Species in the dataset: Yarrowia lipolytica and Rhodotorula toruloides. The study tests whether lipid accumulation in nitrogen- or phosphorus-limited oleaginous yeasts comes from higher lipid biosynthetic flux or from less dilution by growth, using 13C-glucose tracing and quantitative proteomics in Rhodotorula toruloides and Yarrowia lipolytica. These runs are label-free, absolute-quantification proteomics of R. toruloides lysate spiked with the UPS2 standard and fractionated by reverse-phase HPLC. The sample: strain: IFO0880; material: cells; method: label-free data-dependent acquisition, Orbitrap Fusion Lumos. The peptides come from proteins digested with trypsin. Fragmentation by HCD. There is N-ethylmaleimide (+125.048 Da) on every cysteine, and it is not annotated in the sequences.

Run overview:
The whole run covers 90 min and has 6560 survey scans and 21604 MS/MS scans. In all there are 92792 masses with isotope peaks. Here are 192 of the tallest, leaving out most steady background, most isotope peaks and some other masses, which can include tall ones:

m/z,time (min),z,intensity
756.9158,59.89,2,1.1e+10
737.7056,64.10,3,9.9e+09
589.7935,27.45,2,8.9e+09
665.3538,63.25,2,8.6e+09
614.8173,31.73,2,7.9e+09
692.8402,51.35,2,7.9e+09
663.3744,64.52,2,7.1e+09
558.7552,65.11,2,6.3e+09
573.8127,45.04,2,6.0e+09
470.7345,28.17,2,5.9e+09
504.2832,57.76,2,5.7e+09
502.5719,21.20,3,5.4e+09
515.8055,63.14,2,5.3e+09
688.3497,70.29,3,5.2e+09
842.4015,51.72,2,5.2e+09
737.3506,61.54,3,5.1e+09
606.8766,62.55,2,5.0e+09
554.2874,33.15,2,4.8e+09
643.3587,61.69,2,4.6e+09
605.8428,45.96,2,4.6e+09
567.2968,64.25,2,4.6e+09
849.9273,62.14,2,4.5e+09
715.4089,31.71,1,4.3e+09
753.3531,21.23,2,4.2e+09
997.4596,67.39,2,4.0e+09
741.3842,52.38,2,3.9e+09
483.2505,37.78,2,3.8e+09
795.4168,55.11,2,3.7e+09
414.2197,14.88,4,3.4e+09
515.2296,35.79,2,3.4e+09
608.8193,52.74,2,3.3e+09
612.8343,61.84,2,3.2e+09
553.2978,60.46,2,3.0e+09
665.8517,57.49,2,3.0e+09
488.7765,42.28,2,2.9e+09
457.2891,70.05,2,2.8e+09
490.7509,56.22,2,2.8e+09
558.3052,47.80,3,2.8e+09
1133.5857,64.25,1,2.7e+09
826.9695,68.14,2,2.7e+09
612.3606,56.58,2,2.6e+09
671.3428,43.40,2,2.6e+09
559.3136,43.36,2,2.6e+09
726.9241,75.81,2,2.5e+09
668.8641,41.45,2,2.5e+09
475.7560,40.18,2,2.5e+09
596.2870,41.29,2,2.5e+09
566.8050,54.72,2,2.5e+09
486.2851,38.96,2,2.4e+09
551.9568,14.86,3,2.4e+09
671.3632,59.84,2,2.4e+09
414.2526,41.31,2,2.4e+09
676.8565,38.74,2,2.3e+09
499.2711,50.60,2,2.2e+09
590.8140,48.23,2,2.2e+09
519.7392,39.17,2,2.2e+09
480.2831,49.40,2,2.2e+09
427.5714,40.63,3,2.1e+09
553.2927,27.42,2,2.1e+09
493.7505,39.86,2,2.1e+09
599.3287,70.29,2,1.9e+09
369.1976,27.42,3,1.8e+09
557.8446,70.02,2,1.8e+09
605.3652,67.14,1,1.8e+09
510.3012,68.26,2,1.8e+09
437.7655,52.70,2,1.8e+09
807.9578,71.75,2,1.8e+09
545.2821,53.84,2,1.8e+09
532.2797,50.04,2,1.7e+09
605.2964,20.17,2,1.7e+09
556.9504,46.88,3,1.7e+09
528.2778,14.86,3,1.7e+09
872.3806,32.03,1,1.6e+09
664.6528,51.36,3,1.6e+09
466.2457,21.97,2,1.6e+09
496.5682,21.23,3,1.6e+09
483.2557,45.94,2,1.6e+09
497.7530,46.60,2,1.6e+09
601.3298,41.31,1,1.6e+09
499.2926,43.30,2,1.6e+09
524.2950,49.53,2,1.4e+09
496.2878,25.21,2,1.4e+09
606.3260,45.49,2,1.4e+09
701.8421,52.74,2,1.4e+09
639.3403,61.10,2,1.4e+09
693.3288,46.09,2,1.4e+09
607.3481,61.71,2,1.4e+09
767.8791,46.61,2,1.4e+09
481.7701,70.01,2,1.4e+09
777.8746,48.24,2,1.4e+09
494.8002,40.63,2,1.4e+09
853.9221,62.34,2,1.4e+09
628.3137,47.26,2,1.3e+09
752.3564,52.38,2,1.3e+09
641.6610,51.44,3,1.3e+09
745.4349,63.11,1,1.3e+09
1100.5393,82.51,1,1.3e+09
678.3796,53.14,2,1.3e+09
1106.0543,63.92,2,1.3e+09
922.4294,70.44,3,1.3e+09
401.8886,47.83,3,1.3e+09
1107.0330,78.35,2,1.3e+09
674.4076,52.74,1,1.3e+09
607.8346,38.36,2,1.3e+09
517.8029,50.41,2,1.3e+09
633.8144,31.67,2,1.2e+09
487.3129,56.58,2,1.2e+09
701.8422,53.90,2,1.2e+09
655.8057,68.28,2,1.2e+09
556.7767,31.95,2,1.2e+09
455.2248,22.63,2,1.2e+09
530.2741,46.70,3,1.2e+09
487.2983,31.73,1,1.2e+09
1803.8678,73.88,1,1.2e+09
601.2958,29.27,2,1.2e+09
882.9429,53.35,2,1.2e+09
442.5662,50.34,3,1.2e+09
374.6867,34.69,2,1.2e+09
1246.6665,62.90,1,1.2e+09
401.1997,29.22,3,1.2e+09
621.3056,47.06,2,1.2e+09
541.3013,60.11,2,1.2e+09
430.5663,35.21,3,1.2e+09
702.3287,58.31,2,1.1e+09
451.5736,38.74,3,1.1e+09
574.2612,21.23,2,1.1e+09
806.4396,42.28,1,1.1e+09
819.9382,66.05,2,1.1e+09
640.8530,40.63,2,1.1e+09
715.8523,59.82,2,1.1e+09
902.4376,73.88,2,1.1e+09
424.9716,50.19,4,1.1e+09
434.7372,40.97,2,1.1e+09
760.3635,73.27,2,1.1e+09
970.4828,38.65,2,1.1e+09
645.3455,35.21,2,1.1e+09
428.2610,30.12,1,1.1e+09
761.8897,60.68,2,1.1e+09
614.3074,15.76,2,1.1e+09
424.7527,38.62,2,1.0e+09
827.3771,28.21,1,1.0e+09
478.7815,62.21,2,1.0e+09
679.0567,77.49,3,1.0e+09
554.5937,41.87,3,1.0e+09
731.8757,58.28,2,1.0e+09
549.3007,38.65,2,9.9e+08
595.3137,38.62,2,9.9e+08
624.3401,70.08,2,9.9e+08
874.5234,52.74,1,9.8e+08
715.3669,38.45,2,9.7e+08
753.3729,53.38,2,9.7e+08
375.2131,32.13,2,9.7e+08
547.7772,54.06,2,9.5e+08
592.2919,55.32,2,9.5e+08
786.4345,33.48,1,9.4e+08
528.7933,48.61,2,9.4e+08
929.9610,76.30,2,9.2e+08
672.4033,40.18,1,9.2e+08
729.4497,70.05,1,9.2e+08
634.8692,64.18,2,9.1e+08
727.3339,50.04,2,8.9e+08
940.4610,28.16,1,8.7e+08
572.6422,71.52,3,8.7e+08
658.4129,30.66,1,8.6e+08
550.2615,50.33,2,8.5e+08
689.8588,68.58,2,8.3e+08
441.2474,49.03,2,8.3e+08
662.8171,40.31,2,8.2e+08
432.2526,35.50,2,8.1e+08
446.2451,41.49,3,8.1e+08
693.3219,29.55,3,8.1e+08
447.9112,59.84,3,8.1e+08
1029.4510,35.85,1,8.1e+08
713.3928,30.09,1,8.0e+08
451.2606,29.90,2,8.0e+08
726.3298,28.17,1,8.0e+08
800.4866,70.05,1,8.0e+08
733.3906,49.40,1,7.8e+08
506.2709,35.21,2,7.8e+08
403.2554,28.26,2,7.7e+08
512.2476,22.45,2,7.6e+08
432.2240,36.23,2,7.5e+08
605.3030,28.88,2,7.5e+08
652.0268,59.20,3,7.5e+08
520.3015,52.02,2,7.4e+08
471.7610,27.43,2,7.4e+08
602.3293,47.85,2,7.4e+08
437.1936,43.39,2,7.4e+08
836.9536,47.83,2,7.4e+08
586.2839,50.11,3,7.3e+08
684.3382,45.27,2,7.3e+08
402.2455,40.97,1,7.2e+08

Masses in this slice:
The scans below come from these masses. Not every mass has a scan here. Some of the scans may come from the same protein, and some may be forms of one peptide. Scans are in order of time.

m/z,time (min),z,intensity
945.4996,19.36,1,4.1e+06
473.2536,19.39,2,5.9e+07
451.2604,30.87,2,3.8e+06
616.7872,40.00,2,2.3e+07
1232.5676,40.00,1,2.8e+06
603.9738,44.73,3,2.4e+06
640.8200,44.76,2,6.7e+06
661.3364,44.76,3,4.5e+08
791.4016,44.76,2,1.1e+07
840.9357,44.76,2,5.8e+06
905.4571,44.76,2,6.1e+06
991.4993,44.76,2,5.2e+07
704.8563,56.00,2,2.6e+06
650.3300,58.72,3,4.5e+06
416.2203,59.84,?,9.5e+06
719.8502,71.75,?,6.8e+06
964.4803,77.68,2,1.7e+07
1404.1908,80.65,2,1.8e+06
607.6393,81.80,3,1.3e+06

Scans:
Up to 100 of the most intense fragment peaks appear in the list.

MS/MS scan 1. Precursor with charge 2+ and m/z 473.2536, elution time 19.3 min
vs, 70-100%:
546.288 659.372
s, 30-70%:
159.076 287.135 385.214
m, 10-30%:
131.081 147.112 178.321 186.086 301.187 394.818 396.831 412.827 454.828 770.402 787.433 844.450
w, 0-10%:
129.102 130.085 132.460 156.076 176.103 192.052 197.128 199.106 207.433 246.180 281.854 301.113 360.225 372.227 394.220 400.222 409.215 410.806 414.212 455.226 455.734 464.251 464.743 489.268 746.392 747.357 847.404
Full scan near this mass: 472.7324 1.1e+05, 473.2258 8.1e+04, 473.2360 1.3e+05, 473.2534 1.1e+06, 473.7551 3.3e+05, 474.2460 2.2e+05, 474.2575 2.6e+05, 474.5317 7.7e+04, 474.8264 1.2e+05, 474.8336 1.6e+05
Annotation: 546.29 is y5; 659.37 is y6; 287.14 is b3; 385.21 is y7-H2O 2+; 159.08 is b2; 770.40 is y7-NH3; 844.45 is y8; 787.43 is y7; 131.08 is a2; 186.09 is int. GQ; 147.11 is y1; 414.21 is y8-NH3 2+; 360.23 is y3; 464.25 is precursor-H2O 2+; 301.11 is int. GEN; 394.22 is y7 2+; 489.27 is y4; 464.74 is precursor-NH3 2+; 129.10 is y1-H2O; 372.23 is a4; 400.22 is b4; 246.18 is y2; 130.09 is y1-NH3
Interpretation: TGQLGENVK (very high)

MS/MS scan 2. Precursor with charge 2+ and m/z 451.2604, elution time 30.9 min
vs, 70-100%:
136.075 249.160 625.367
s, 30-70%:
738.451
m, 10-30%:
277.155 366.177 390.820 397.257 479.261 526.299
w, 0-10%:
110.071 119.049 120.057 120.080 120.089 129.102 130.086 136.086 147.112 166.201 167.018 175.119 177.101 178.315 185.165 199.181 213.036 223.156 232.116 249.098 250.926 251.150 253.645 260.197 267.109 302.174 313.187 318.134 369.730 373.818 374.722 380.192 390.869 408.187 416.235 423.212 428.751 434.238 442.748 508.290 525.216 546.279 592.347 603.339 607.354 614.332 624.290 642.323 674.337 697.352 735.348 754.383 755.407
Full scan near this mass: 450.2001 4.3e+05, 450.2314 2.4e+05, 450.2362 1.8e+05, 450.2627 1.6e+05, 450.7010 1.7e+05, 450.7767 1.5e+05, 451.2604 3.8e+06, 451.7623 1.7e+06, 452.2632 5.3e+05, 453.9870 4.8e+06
Annotation: 625.37 is y5; 136.08 is imm. Y; 249.16 is a2; 738.45 is y6; 277.16 is b2; 366.18 is int. VEH; 526.30 is y4; 479.26 is int. LVEH; 397.26 is y3; 260.20 is y2; 147.11 is y1; 251.15 is int. HI; 508.29 is y4-H2O; 110.07 is imm. H; 267.11 is int. EH; 129.10 is y1-H2O; 369.73 is y6 2+; 442.75 is precursor-NH3 2+; 130.09 is y1-NH3; 642.32 is b5; 313.19 is y5 2+; 380.19 is int. EHI; 755.41 is b6; 223.16 is int. HI-CO; 249.10 is int. EH-H2O; 614.33 is a5; 607.35 is y5-H2O
Interpretation: YLVEHIK (very high)

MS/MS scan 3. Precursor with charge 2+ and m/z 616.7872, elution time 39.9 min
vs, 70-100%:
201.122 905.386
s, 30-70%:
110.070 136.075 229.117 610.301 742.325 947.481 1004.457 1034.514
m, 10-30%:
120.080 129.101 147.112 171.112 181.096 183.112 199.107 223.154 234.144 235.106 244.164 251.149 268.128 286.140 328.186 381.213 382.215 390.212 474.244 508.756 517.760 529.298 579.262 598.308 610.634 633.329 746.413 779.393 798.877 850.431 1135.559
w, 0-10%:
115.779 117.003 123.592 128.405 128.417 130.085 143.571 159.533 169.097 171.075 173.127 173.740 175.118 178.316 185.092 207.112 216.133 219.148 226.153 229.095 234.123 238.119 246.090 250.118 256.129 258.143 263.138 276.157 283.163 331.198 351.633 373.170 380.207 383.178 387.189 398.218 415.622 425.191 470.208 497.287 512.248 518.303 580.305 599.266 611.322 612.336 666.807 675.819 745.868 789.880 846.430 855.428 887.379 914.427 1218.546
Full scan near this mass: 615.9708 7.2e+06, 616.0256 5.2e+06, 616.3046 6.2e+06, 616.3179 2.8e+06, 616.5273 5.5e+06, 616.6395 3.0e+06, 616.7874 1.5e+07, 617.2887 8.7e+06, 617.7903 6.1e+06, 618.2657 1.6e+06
Annotation: 905.39 is y7; 201.12 is a2; 229.12 is b2; 1004.46 is y8; 742.33 is y6; 136.08 is imm. Y; 579.26 is y5; 147.11 is y1; 328.19 is b3; 129.10 is y1-H2O; 130.09 is y1-NH3; 887.38 is y7-H2O; 258.14 is y2-H2O; 276.16 is y2; 387.19 is y3-H2O
Interpretation: DLVYYSSEEK (very high)

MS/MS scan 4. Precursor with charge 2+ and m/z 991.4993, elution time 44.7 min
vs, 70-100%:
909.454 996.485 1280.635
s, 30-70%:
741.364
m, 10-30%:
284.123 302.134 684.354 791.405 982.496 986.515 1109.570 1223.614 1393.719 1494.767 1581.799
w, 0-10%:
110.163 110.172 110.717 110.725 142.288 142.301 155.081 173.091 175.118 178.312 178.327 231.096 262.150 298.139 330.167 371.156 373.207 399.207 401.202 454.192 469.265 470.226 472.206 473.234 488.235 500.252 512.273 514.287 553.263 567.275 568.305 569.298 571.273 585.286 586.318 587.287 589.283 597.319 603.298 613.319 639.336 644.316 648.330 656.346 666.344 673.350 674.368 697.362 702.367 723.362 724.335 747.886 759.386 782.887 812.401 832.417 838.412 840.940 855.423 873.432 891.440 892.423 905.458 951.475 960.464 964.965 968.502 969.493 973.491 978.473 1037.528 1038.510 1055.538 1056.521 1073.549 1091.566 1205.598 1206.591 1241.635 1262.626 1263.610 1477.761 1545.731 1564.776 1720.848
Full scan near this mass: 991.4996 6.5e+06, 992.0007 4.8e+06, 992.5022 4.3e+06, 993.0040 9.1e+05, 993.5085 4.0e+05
Annotation: 909.45 is y9; 1280.64 is y13; 996.49 is y10; 741.36 is y7; 1109.57 is y11; 1223.61 is y12; 986.52 is b10; 1393.72 is y14; 1581.80 is y16; 982.50 is precursor-H2O 2+; 284.12 is b3-H2O; 302.13 is b3; 1494.77 is y15; 791.41 is y16 2+; 684.35 is b7-H2O; 401.20 is b4; 571.27 is b6-H2O; 1073.55 is b11; 840.94 is y17 2+; 873.43 is b9; 1055.54 is b11-H2O; 262.15 is y2; 1263.61 is y13-NH3; 812.40 is y8; 702.37 is b7; 399.21 is y3; 1241.64 is b13; 968.50 is b10-H2O; 969.49 is b10-NH3; 373.21 is a4; 1056.52 is b11-NH3; 175.12 is y1; 978.47 is y10-H2O; 500.25 is y4; 488.24 is b5; 589.28 is b6; 905.46 is y18 2+; 470.23 is b5-H2O; 747.89 is y15 2+; 759.39 is b8; 155.08 is b2-H2O; 587.29 is y5; 855.42 is b9-H2O; 724.34 is y7-NH3; 173.09 is b2; 697.36 is y14 2+; 1206.59 is y12-NH3; 330.17 is int. TEV; 1262.63 is y13-H2O; 644.32 is y6; 782.89 is y16-NH3 2+; 1720.85 is b18; 231.10 is int. TE; 674.37 is a7; 832.42 is y17-NH3 2+; 891.44 is y9-H2O; 1205.60 is y12-H2O; 1564.78 is y16-NH3; 892.42 is y9-NH3; 1091.57 is y11-H2O
Interpretation: ATEVSTLGNLSPAPGSTHSR (very high)

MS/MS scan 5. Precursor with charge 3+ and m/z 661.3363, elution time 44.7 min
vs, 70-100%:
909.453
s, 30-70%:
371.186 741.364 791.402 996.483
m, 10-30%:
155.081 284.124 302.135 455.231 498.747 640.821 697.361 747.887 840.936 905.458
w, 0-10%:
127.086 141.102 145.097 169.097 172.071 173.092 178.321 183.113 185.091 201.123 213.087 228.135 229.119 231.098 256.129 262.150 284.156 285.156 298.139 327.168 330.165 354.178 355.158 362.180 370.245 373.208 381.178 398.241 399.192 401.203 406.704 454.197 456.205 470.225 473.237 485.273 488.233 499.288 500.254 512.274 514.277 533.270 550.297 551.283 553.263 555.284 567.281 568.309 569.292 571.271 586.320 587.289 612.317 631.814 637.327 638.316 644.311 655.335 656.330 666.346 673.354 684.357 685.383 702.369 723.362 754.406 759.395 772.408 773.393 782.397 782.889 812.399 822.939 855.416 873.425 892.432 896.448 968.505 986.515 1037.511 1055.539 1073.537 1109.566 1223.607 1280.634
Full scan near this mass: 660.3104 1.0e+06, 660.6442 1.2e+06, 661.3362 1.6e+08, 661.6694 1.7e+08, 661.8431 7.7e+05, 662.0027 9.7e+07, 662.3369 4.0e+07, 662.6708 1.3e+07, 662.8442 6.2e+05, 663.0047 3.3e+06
The same neutral mass as scan 4, in a different charge state and at about the same time. The peaks in common include scan 4's y11, y12, y13, y14 2+, y15 2+, y16 2+, y17 2+ and y18 2+.
Annotation: 909.45 is y9; 741.36 is y7; 996.48 is y10; 371.19 is y7 2+; 791.40 is y16 2+; 284.12 is b3-H2O; 455.23 is y9 2+; 640.82 is y13 2+; 840.94 is y17 2+; 905.46 is y18 2+; 302.14 is b3; 498.75 is y10 2+; 155.08 is b2-H2O; 747.89 is y15 2+; 697.36 is y14 2+; 173.09 is b2; 812.40 is y8; 401.20 is b4; 145.10 is a2; 1280.63 is y13; 644.31 is y6; 684.36 is b7-H2O; 285.16 is int. LGN; 373.21 is a4; 782.89 is y16-NH3 2+; 1109.57 is y11; 873.43 is b9; 782.40 is y16-H2O 2+; 169.10 is int. PA; 1055.54 is b11-H2O; 330.17 is int. TEV; 986.52 is b10; 655.34 is precursor-H2O 3+; 256.13 is int. SPA; 231.10 is int. TE; 141.10 is int. PA-CO; 201.12 is int. LS; 406.70 is y8 2+; 1223.61 is y12; 855.42 is b9-H2O; 172.07 is int. GN; 488.23 is b5; 500.25 is y4; 470.23 is b5-H2O; 1073.54 is b11; 183.11 is int. LS-H2O; 362.18 is y7-H2O 2+; 262.15 is y2; 587.29 is y5; 555.28 is y11 2+; 896.45 is y18-H2O 2+; 229.12 is int. EV; 228.14 is int. NL; 185.09 is int. SP; 631.81 is y13-H2O 2+; 759.40 is b8; 968.51 is b10-H2O; 702.37 is b7; 571.27 is b6-H2O; 892.43 is y9-NH3; 398.24 is int. LGNL; 213.09 is int. TE-H2O
Interpretation: ATEVSTLGNLSPAPGSTHSR (very high)

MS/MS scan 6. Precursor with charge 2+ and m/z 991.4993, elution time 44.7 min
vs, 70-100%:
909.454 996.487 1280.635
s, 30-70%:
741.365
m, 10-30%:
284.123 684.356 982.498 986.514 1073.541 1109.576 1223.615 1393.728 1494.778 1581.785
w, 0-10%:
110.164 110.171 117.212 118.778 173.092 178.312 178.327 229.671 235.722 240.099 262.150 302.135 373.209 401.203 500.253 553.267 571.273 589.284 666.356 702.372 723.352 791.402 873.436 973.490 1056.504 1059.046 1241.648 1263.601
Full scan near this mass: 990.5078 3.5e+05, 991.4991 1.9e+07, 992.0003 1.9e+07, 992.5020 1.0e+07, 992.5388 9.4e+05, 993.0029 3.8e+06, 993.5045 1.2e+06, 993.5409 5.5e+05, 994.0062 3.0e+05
Same precursor as scan 4 and at about the same time. The peaks in common include scan 4's y10, y11, y12, y13, y14, y15, y16 and y16 2+.
Annotation: 909.45 is y9; 1280.64 is y13; 996.49 is y10; 741.37 is y7; 1223.62 is y12; 1393.73 is y14; 982.50 is precursor-H2O 2+; 1109.58 is y11; 1581.79 is y16; 986.51 is b10; 684.36 is b7-H2O; 1073.54 is b11; 1494.78 is y15; 284.12 is b3-H2O; 302.14 is b3; 571.27 is b6-H2O; 791.40 is y16 2+; 401.20 is b4; 1056.50 is b11-NH3; 373.21 is a4; 723.35 is y7-H2O; 1263.60 is y13-NH3; 589.28 is b6; 873.44 is b9; 702.37 is b7; 500.25 is y4; 262.15 is y2; 1241.65 is b13; 173.09 is b2
Interpretation: ATEVSTLGNLSPAPGSTHSR (very high)

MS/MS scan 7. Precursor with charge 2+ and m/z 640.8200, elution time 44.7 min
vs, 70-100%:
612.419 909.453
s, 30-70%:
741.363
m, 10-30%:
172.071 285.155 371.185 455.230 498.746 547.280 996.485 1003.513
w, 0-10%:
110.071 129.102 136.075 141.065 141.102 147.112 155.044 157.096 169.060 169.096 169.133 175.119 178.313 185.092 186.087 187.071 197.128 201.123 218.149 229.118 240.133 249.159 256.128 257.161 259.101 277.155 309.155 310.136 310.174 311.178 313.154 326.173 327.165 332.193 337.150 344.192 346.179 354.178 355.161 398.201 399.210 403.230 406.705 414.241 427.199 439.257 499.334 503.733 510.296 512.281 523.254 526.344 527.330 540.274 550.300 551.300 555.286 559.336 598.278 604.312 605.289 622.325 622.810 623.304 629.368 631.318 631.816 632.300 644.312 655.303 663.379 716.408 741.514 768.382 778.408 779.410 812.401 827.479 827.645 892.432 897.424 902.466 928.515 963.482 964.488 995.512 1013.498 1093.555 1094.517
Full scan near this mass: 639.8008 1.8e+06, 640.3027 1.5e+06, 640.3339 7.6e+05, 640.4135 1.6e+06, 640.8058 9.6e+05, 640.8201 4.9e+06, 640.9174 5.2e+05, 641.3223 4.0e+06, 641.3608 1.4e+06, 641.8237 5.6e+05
Compared with scan 4, this peptide measures about 701.36 Da lighter. The two peak together, so the shorter may have broken off the longer in the ion source. Shared peaks include scan 4's y1, y3, y6, y7, y8, y9 and y10. Shifted by that mass: scan 4's b9 to 172.07 (b2 here), b10 to 285.16 (b3 here), b13 to 540.27 (b6 here).
Annotation: 909.45 is y9; 741.36 is y7; 996.49 is y10; 371.19 is y7 2+; 455.23 is y9 2+; 498.75 is y10 2+; 172.07 is b2; 285.16 is b3; 812.40 is y8; 355.16 is b4-NH3; 354.18 is b4-H2O; 631.82 is precursor-H2O 2+; 201.12 is int. LS; 406.71 is y8 2+; 540.27 is b6; 169.10 is int. PA; 256.13 is int. SPA; 155.04 is b2-NH3; 175.12 is y1; 141.10 is int. PA-CO; 257.16 is a3; 523.25 is b6-NH3; 644.31 is y6; 892.43 is y9-NH3; 512.28 is a6; 110.07 is imm. H; 555.29 is y11 2+; 185.09 is int. SP; 399.21 is y3; 157.10 is int. SP-CO
Interpretation: GNLSPAPGSTHSR (very high)

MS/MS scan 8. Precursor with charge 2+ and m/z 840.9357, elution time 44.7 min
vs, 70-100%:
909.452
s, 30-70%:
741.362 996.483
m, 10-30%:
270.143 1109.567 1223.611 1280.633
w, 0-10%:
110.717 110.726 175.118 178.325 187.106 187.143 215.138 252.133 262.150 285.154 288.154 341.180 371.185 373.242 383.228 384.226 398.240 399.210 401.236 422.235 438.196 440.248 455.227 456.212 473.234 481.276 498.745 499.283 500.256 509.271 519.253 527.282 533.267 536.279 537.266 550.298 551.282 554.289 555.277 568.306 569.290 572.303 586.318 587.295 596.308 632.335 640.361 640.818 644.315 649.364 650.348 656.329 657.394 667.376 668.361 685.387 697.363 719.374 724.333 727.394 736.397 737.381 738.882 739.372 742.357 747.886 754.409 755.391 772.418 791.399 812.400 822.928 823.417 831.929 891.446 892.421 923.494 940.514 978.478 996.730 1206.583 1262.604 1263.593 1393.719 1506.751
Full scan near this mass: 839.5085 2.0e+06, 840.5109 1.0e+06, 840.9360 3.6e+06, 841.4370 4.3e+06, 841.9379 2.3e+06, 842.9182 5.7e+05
Compared with scan 4, the neutral mass is about 301.13 Da lighter. The two peak together, so the shorter may have broken off the longer in the ion source. The peaks in common include that scan's y10, y11, y12, y13, y14, y14 2+, y15 2+ and y16 2+. Moved by the same mass: scan 4's b5 to 187.11 (b2 here), b6 to 288.15 (b3 here), b7 to 401.24 (b4 here), b9 to 572.30 (b6 here), b10 to 685.39 (b7 here).
Annotation: 909.45 is y9; 996.48 is y10; 741.36 is y7; 1280.63 is y13; 1109.57 is y11; 1223.61 is y12; 270.14 is b3-H2O; 831.93 is precursor-H2O 2+; 685.39 is b7; 555.28 is b6-NH3; 755.39 is b8-NH3; 668.36 is b7-NH3; 747.89 is y15 2+; 812.40 is y8; 640.82 is y13 2+; 772.42 is b8; 285.15 is int. LGN; 754.41 is b8-H2O; 791.40 is y16 2+; 697.36 is y14 2+; 572.30 is b6; 978.48 is y10-H2O; 1393.72 is y14; 383.23 is b4-H2O; 262.15 is y2; 288.15 is b3; 455.23 is y9 2+; 892.42 is y9-NH3; 500.26 is y4; 399.21 is y3; 940.51 is b10; 554.29 is b6-H2O; 724.33 is y7-NH3; 667.38 is b7-H2O; 1263.59 is y13-NH3; 498.75 is y10 2+; 738.88 is y15-H2O 2+; 891.45 is y9-H2O; 587.30 is y5; 644.32 is y6; 175.12 is y1; 373.24 is a4; 739.37 is y15-NH3 2+; 657.39 is a7; 440.25 is b5-H2O; 401.24 is b4; 398.24 is int. LGNL; 187.14 is int. TL-CO; 1206.58 is y12-NH3; 187.11 is b2; 215.14 is int. TL; 1506.75 is b16
Interpretation: VSTLGNLSPAPGSTHSR (very high)

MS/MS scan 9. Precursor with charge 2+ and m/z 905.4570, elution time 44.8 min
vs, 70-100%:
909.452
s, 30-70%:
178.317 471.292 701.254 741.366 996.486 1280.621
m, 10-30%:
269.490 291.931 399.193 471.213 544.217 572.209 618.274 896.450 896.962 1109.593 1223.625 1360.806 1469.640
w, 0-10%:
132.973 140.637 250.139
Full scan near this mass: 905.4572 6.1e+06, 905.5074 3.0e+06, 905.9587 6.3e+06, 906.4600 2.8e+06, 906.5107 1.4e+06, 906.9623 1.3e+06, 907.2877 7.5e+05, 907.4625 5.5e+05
Against scan 8, the neutral mass is about 129.04 Da heavier. The two peak together, so the shorter may have broken off the longer in the ion source. Recurring here: scan 8's y7, y9, y10 and y13.
Annotation: 909.45 is y9; 996.49 is y10; 1280.62 is y13; 741.37 is y7; 896.45 is precursor-H2O 2+; 1223.63 is b13
Interpretation: EVSTLGNLSPAPGSTHSR (high)

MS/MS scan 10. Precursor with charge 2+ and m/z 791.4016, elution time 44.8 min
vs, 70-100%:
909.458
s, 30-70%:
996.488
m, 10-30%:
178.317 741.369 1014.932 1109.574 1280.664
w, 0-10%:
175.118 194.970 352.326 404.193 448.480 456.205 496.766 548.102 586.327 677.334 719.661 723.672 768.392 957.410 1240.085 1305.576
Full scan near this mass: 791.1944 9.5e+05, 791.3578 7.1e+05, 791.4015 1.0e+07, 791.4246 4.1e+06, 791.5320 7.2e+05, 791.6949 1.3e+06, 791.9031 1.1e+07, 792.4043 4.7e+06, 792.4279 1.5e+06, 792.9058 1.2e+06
Compared with scan 8, this peptide measures about 99.07 Da lighter. The two peak together, so the shorter may have broken off the longer in the ion source. Recurring here: scan 8's y1, y7, y9, y10 and y11. Shifted by that mass: that scan's b7 to 586.33 (b6 here).
Annotation: 909.46 is y9; 996.49 is y10; 741.37 is y7; 1109.57 is y11; 586.33 is b6; 456.21 is b5-NH3; 175.12 is y1
Interpretation: STLGNLSPAPGSTHSR (high)

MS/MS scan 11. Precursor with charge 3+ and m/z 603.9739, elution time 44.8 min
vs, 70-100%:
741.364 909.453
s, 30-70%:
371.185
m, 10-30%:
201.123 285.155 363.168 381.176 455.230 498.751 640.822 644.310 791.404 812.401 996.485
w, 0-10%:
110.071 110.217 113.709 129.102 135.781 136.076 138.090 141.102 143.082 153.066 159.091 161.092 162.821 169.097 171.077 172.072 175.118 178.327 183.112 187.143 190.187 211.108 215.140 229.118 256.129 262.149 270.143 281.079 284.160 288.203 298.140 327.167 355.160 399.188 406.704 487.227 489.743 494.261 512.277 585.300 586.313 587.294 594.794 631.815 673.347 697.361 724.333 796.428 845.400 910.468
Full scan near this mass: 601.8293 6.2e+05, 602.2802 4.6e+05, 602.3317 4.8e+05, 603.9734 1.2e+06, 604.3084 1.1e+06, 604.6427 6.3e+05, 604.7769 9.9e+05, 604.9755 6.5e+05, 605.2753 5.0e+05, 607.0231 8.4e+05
The same neutral mass as scan 9, in a different charge state and at about the same time. Recurring here: that scan's y7, y9 and y10.
Annotation: 909.45 is y9; 741.36 is y7; 371.19 is y7 2+; 201.12 is a2; 996.49 is y10; 498.75 is y10 2+; 455.23 is y9 2+; 640.82 is y13 2+; 791.40 is y16 2+; 644.31 is y6; 812.40 is y8; 285.16 is int. LGN; 175.12 is y1; 399.19 is b4-H2O; 211.11 is b2-H2O; 406.70 is y8 2+; 172.07 is int. GN; 298.14 is b3-H2O; 229.12 is b2; 697.36 is y14 2+; 169.10 is int. PA; 141.10 is int. PA-CO; 631.82 is y13-H2O 2+; 724.33 is y7-NH3; 256.13 is int. SPA; 489.74 is y10-H2O 2+; 215.14 is int. TL; 187.14 is int. TL-CO; 262.15 is y2; 110.07 is imm. H
Interpretation: EVSTLGNLSPAPGSTHSR (very high)

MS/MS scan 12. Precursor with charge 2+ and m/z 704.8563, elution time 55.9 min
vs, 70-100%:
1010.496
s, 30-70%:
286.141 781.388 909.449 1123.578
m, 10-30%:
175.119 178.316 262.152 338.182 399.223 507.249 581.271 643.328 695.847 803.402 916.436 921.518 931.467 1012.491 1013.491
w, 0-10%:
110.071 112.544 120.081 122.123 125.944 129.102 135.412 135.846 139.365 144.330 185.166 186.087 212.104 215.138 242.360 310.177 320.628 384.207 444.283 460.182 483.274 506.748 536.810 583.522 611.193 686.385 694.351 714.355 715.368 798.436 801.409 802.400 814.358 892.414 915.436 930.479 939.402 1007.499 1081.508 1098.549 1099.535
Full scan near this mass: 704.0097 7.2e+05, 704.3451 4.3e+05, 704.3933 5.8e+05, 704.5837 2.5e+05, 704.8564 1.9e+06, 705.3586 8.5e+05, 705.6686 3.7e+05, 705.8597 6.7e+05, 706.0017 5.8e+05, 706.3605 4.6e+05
Annotation: 1010.50 is y8; 781.39 is y6; 909.45 is y7; 286.14 is b3; 1123.58 is y9; 175.12 is y1; 581.27 is y4; 399.22 is b4; 695.85 is precursor-H2O 2+; 338.18 is y2; 694.35 is y5; 892.41 is y7-NH3; 715.37 is b7; 215.14 is int. IT
Interpretation: ADVITQSLNEYR (very high)

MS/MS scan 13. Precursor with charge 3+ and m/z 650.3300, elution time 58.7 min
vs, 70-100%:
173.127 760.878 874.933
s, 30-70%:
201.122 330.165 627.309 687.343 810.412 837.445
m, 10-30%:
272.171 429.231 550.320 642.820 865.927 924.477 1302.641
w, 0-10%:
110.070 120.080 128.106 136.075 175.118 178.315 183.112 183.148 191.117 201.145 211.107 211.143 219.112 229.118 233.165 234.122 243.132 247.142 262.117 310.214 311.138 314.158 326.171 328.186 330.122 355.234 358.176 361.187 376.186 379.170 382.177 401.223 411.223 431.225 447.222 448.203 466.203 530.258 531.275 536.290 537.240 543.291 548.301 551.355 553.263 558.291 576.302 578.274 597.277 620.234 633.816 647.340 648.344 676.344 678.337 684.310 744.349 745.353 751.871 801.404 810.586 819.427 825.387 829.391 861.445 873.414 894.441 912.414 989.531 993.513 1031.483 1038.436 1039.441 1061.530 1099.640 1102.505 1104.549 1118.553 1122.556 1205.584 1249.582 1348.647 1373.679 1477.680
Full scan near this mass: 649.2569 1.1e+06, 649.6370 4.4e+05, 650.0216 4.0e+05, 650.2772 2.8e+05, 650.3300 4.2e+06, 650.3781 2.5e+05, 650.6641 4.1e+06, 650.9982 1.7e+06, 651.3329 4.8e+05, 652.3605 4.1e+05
Annotation: 874.93 is y16 2+; 173.13 is a2; 760.88 is y14 2+; 687.34 is y13 2+; 810.41 is y15 2+; 201.12 is b2; 330.17 is b3; 627.31 is y5; 837.45 is y7; 924.48 is y8; 865.93 is y16-H2O 2+; 272.17 is y2; 1302.64 is y12; 642.82 is y12-H2O 2+; 429.23 is b4; 751.87 is y14-H2O 2+; 678.34 is y13-H2O 2+; 358.18 is int. EVF-H2O; 120.08 is imm. F; 229.12 is int. EV; 466.20 is int. PSGHS; 314.16 is y5 2+; 376.19 is int. EVF; 531.28 is y9 2+; 1061.53 is y9; 183.11 is b2-H2O; 1205.58 is y11; 576.30 is b5; 819.43 is y7-H2O; 183.15 is int. PI-CO; 801.40 is y15-H2O 2+; 558.29 is b5-H2O; 530.26 is y4; 1118.55 is y10; 379.17 is int. PSGH; 175.12 is y1; 447.22 is int. EVFA; 211.14 is int. PI; 411.22 is b4-H2O; 211.11 is int. EV-H2O; 191.12 is int. FA-CO; 219.11 is int. FA; 243.13 is int. IE; 247.14 is int. VF; 1373.68 is y13; 647.34 is b6; 110.07 is imm. H
Interpretation: SIEVFAPSGHSPIPEEPR (very high)

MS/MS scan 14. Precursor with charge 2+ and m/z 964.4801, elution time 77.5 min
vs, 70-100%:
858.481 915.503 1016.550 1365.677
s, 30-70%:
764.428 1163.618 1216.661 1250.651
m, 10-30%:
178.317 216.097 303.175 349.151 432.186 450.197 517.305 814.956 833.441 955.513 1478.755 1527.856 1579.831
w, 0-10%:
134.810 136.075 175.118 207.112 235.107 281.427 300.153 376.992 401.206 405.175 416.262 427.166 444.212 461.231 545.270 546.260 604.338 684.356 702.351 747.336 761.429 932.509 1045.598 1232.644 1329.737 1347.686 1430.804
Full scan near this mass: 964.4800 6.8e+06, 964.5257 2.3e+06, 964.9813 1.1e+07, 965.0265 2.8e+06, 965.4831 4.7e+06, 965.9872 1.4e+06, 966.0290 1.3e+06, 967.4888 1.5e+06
Annotation: 1365.68 is y12; 915.50 is y8; 1016.55 is y9; 858.48 is y7; 1250.65 is y11; 1163.62 is y10; 1478.76 is y13; 303.18 is y2; 432.19 is b4-H2O; 450.20 is b4; 349.15 is b3; 216.10 is int. NT; 517.31 is y4; 545.27 is b5-H2O; 175.12 is y1; 207.11 is a2; 235.11 is b2; 761.43 is y6; 416.26 is y3; 136.08 is imm. Y; 1232.64 is y11-H2O; 747.34 is b7-H2O; 546.26 is b5-NH3
Interpretation: AYNTLDSFTGPPFTIQR (very high)
Another precursor seems to contribute: LGETPTLGNLVTQSASLAR (2+), giving 300.15 is b3; 604.34 is y6; 833.44 is y8; 932.51 is y9; 1045.60 is y10; 1216.66 is y12; 1329.74 is y13

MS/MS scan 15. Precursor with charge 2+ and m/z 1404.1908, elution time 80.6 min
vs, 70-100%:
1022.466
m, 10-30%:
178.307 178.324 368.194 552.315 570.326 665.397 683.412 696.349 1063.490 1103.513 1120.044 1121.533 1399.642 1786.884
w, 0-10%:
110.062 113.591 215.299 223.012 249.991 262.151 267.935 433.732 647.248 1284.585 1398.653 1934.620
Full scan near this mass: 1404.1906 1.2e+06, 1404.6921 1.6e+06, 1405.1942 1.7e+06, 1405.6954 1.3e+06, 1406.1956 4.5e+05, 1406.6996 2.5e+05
Annotation: 1022.47 is y9; 570.33 is b7; 552.32 is b7-H2O; 665.40 is b8-H2O; 683.41 is b8; 696.35 is y5; 1121.53 is y10; 368.19 is b5-H2O; 1103.51 is y10-H2O; 1284.59 is y11; 1398.65 is y13; 262.15 is y2
Interpretation: GGATVLALPSQASQQGGYVPGGDWTFSR (high)

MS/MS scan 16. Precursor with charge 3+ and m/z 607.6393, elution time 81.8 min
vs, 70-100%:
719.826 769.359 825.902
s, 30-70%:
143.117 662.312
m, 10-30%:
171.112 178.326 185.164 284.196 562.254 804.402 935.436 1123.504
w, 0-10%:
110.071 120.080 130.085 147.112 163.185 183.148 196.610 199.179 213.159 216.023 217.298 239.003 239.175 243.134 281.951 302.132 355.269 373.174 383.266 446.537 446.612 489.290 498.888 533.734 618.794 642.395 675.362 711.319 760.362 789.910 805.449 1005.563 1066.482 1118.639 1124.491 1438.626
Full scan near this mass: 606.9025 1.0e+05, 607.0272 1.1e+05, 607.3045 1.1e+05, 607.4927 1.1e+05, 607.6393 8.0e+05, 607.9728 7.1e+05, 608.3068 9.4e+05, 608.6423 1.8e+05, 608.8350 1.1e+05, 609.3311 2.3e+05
Annotation: 769.36 is y13 2+; 719.83 is y12 2+; 825.90 is y14 2+; 143.12 is a2; 662.31 is y11 2+; 1123.50 is y9; 284.20 is b3; 185.16 is int. LV-CO; 562.25 is y9 2+; 171.11 is b2; 935.44 is y7; 804.40 is y6; 618.79 is y10 2+; 1066.48 is y8; 213.16 is int. LV; 489.29 is y3; 760.36 is y13-H2O 2+; 675.36 is y5; 383.27 is b4; 302.13 is int. VDS; 533.73 is y8 2+; 373.17 is int. DSLG; 711.32 is y12-NH3 2+; 1438.63 is y12; 147.11 is y1; 355.27 is a4; 130.09 is y1-NH3
Interpretation: GLLVDSLGMMEADRWK (very high)

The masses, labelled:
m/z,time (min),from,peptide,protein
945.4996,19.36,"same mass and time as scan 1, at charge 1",TGQLGENVK,60S ribosomal protein l22 (A0A0K3CLS2)
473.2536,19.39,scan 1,TGQLGENVK,60S ribosomal protein l22 (A0A0K3CLS2)
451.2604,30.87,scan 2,YLVEHIK,60S ribosomal protein l22 (A0A0K3CLS2)
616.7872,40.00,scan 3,DLVYYSSEEK,Ribosomal protein L18e/L15P (A0A2T0AIR1)
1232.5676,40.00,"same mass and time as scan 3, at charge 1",DLVYYSSEEK,Ribosomal protein L18e/L15P (A0A2T0AIR1)
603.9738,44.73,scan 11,EVSTLGNLSPAPGSTHSR,Ribosomal protein L18e/L15P (A0A2T0AIR1)
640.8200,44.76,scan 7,GNLSPAPGSTHSR,Ribosomal protein L18e/L15P (A0A2T0AIR1)
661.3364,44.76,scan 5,ATEVSTLGNLSPAPGSTHSR,Ribosomal protein L18e/L15P (A0A2T0AIR1)
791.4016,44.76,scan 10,STLGNLSPAPGSTHSR,Ribosomal protein L18e/L15P (A0A2T0AIR1)
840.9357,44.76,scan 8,VSTLGNLSPAPGSTHSR,Ribosomal protein L18e/L15P (A0A2T0AIR1)
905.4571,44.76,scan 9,EVSTLGNLSPAPGSTHSR,Ribosomal protein L18e/L15P (A0A2T0AIR1)
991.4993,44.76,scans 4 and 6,ATEVSTLGNLSPAPGSTHSR,Ribosomal protein L18e/L15P (A0A2T0AIR1)
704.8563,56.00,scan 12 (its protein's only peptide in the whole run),ADVITQSLNEYR,DNA topoisomerase (A0A511KI03) (rests on one peptide)
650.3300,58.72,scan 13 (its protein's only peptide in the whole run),SIEVFAPSGHSPIPEEPR,Transport protein particle complex subunit (A0A0K3CC45) (rests on one peptide)
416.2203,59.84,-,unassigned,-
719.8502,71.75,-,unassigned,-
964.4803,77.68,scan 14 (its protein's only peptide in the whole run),AYNTLDSFTGPPFTIQR,BY PROTMAP: gi|342320789|gb|EGU12728.1| Proteophosphoglycan 5 [Rhodotorula glutinis ATCC 204091] (A0A0K3CP06) (rests on one peptide)
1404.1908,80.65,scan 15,GGATVLALPSQASQQGGYVPGGDWTFSR,RINT-1 family protein (A0A2T0A5E6)
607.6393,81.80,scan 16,GLLVDSLGMMEADRWK,RINT-1 family protein (A0A2T0A5E6)

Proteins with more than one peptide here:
- Scans 1 and 2: 2 peptides of 60S ribosomal protein l22 (FGENESH: predicted gene_7.402, A0A0K3CLS2). These scans cover residues 42-48 and 53-61 of its 127 residues.
- Scans 3, 4, 5, 6, 7, 8, 9, 10 and 11: 6 peptides of Ribosomal protein L18e/L15P (AAT19DRAFT_8950, A0A2T0AIR1). These scans cover residues 62-81 and 255-264 of its 310 residues.
- Scans 15 and 16: 2 peptides of RINT-1 family protein (AAT19DRAFT_15997, A0A2T0A5E6). These scans cover residues 771-798 and 1260-1275 of its 1306 residues.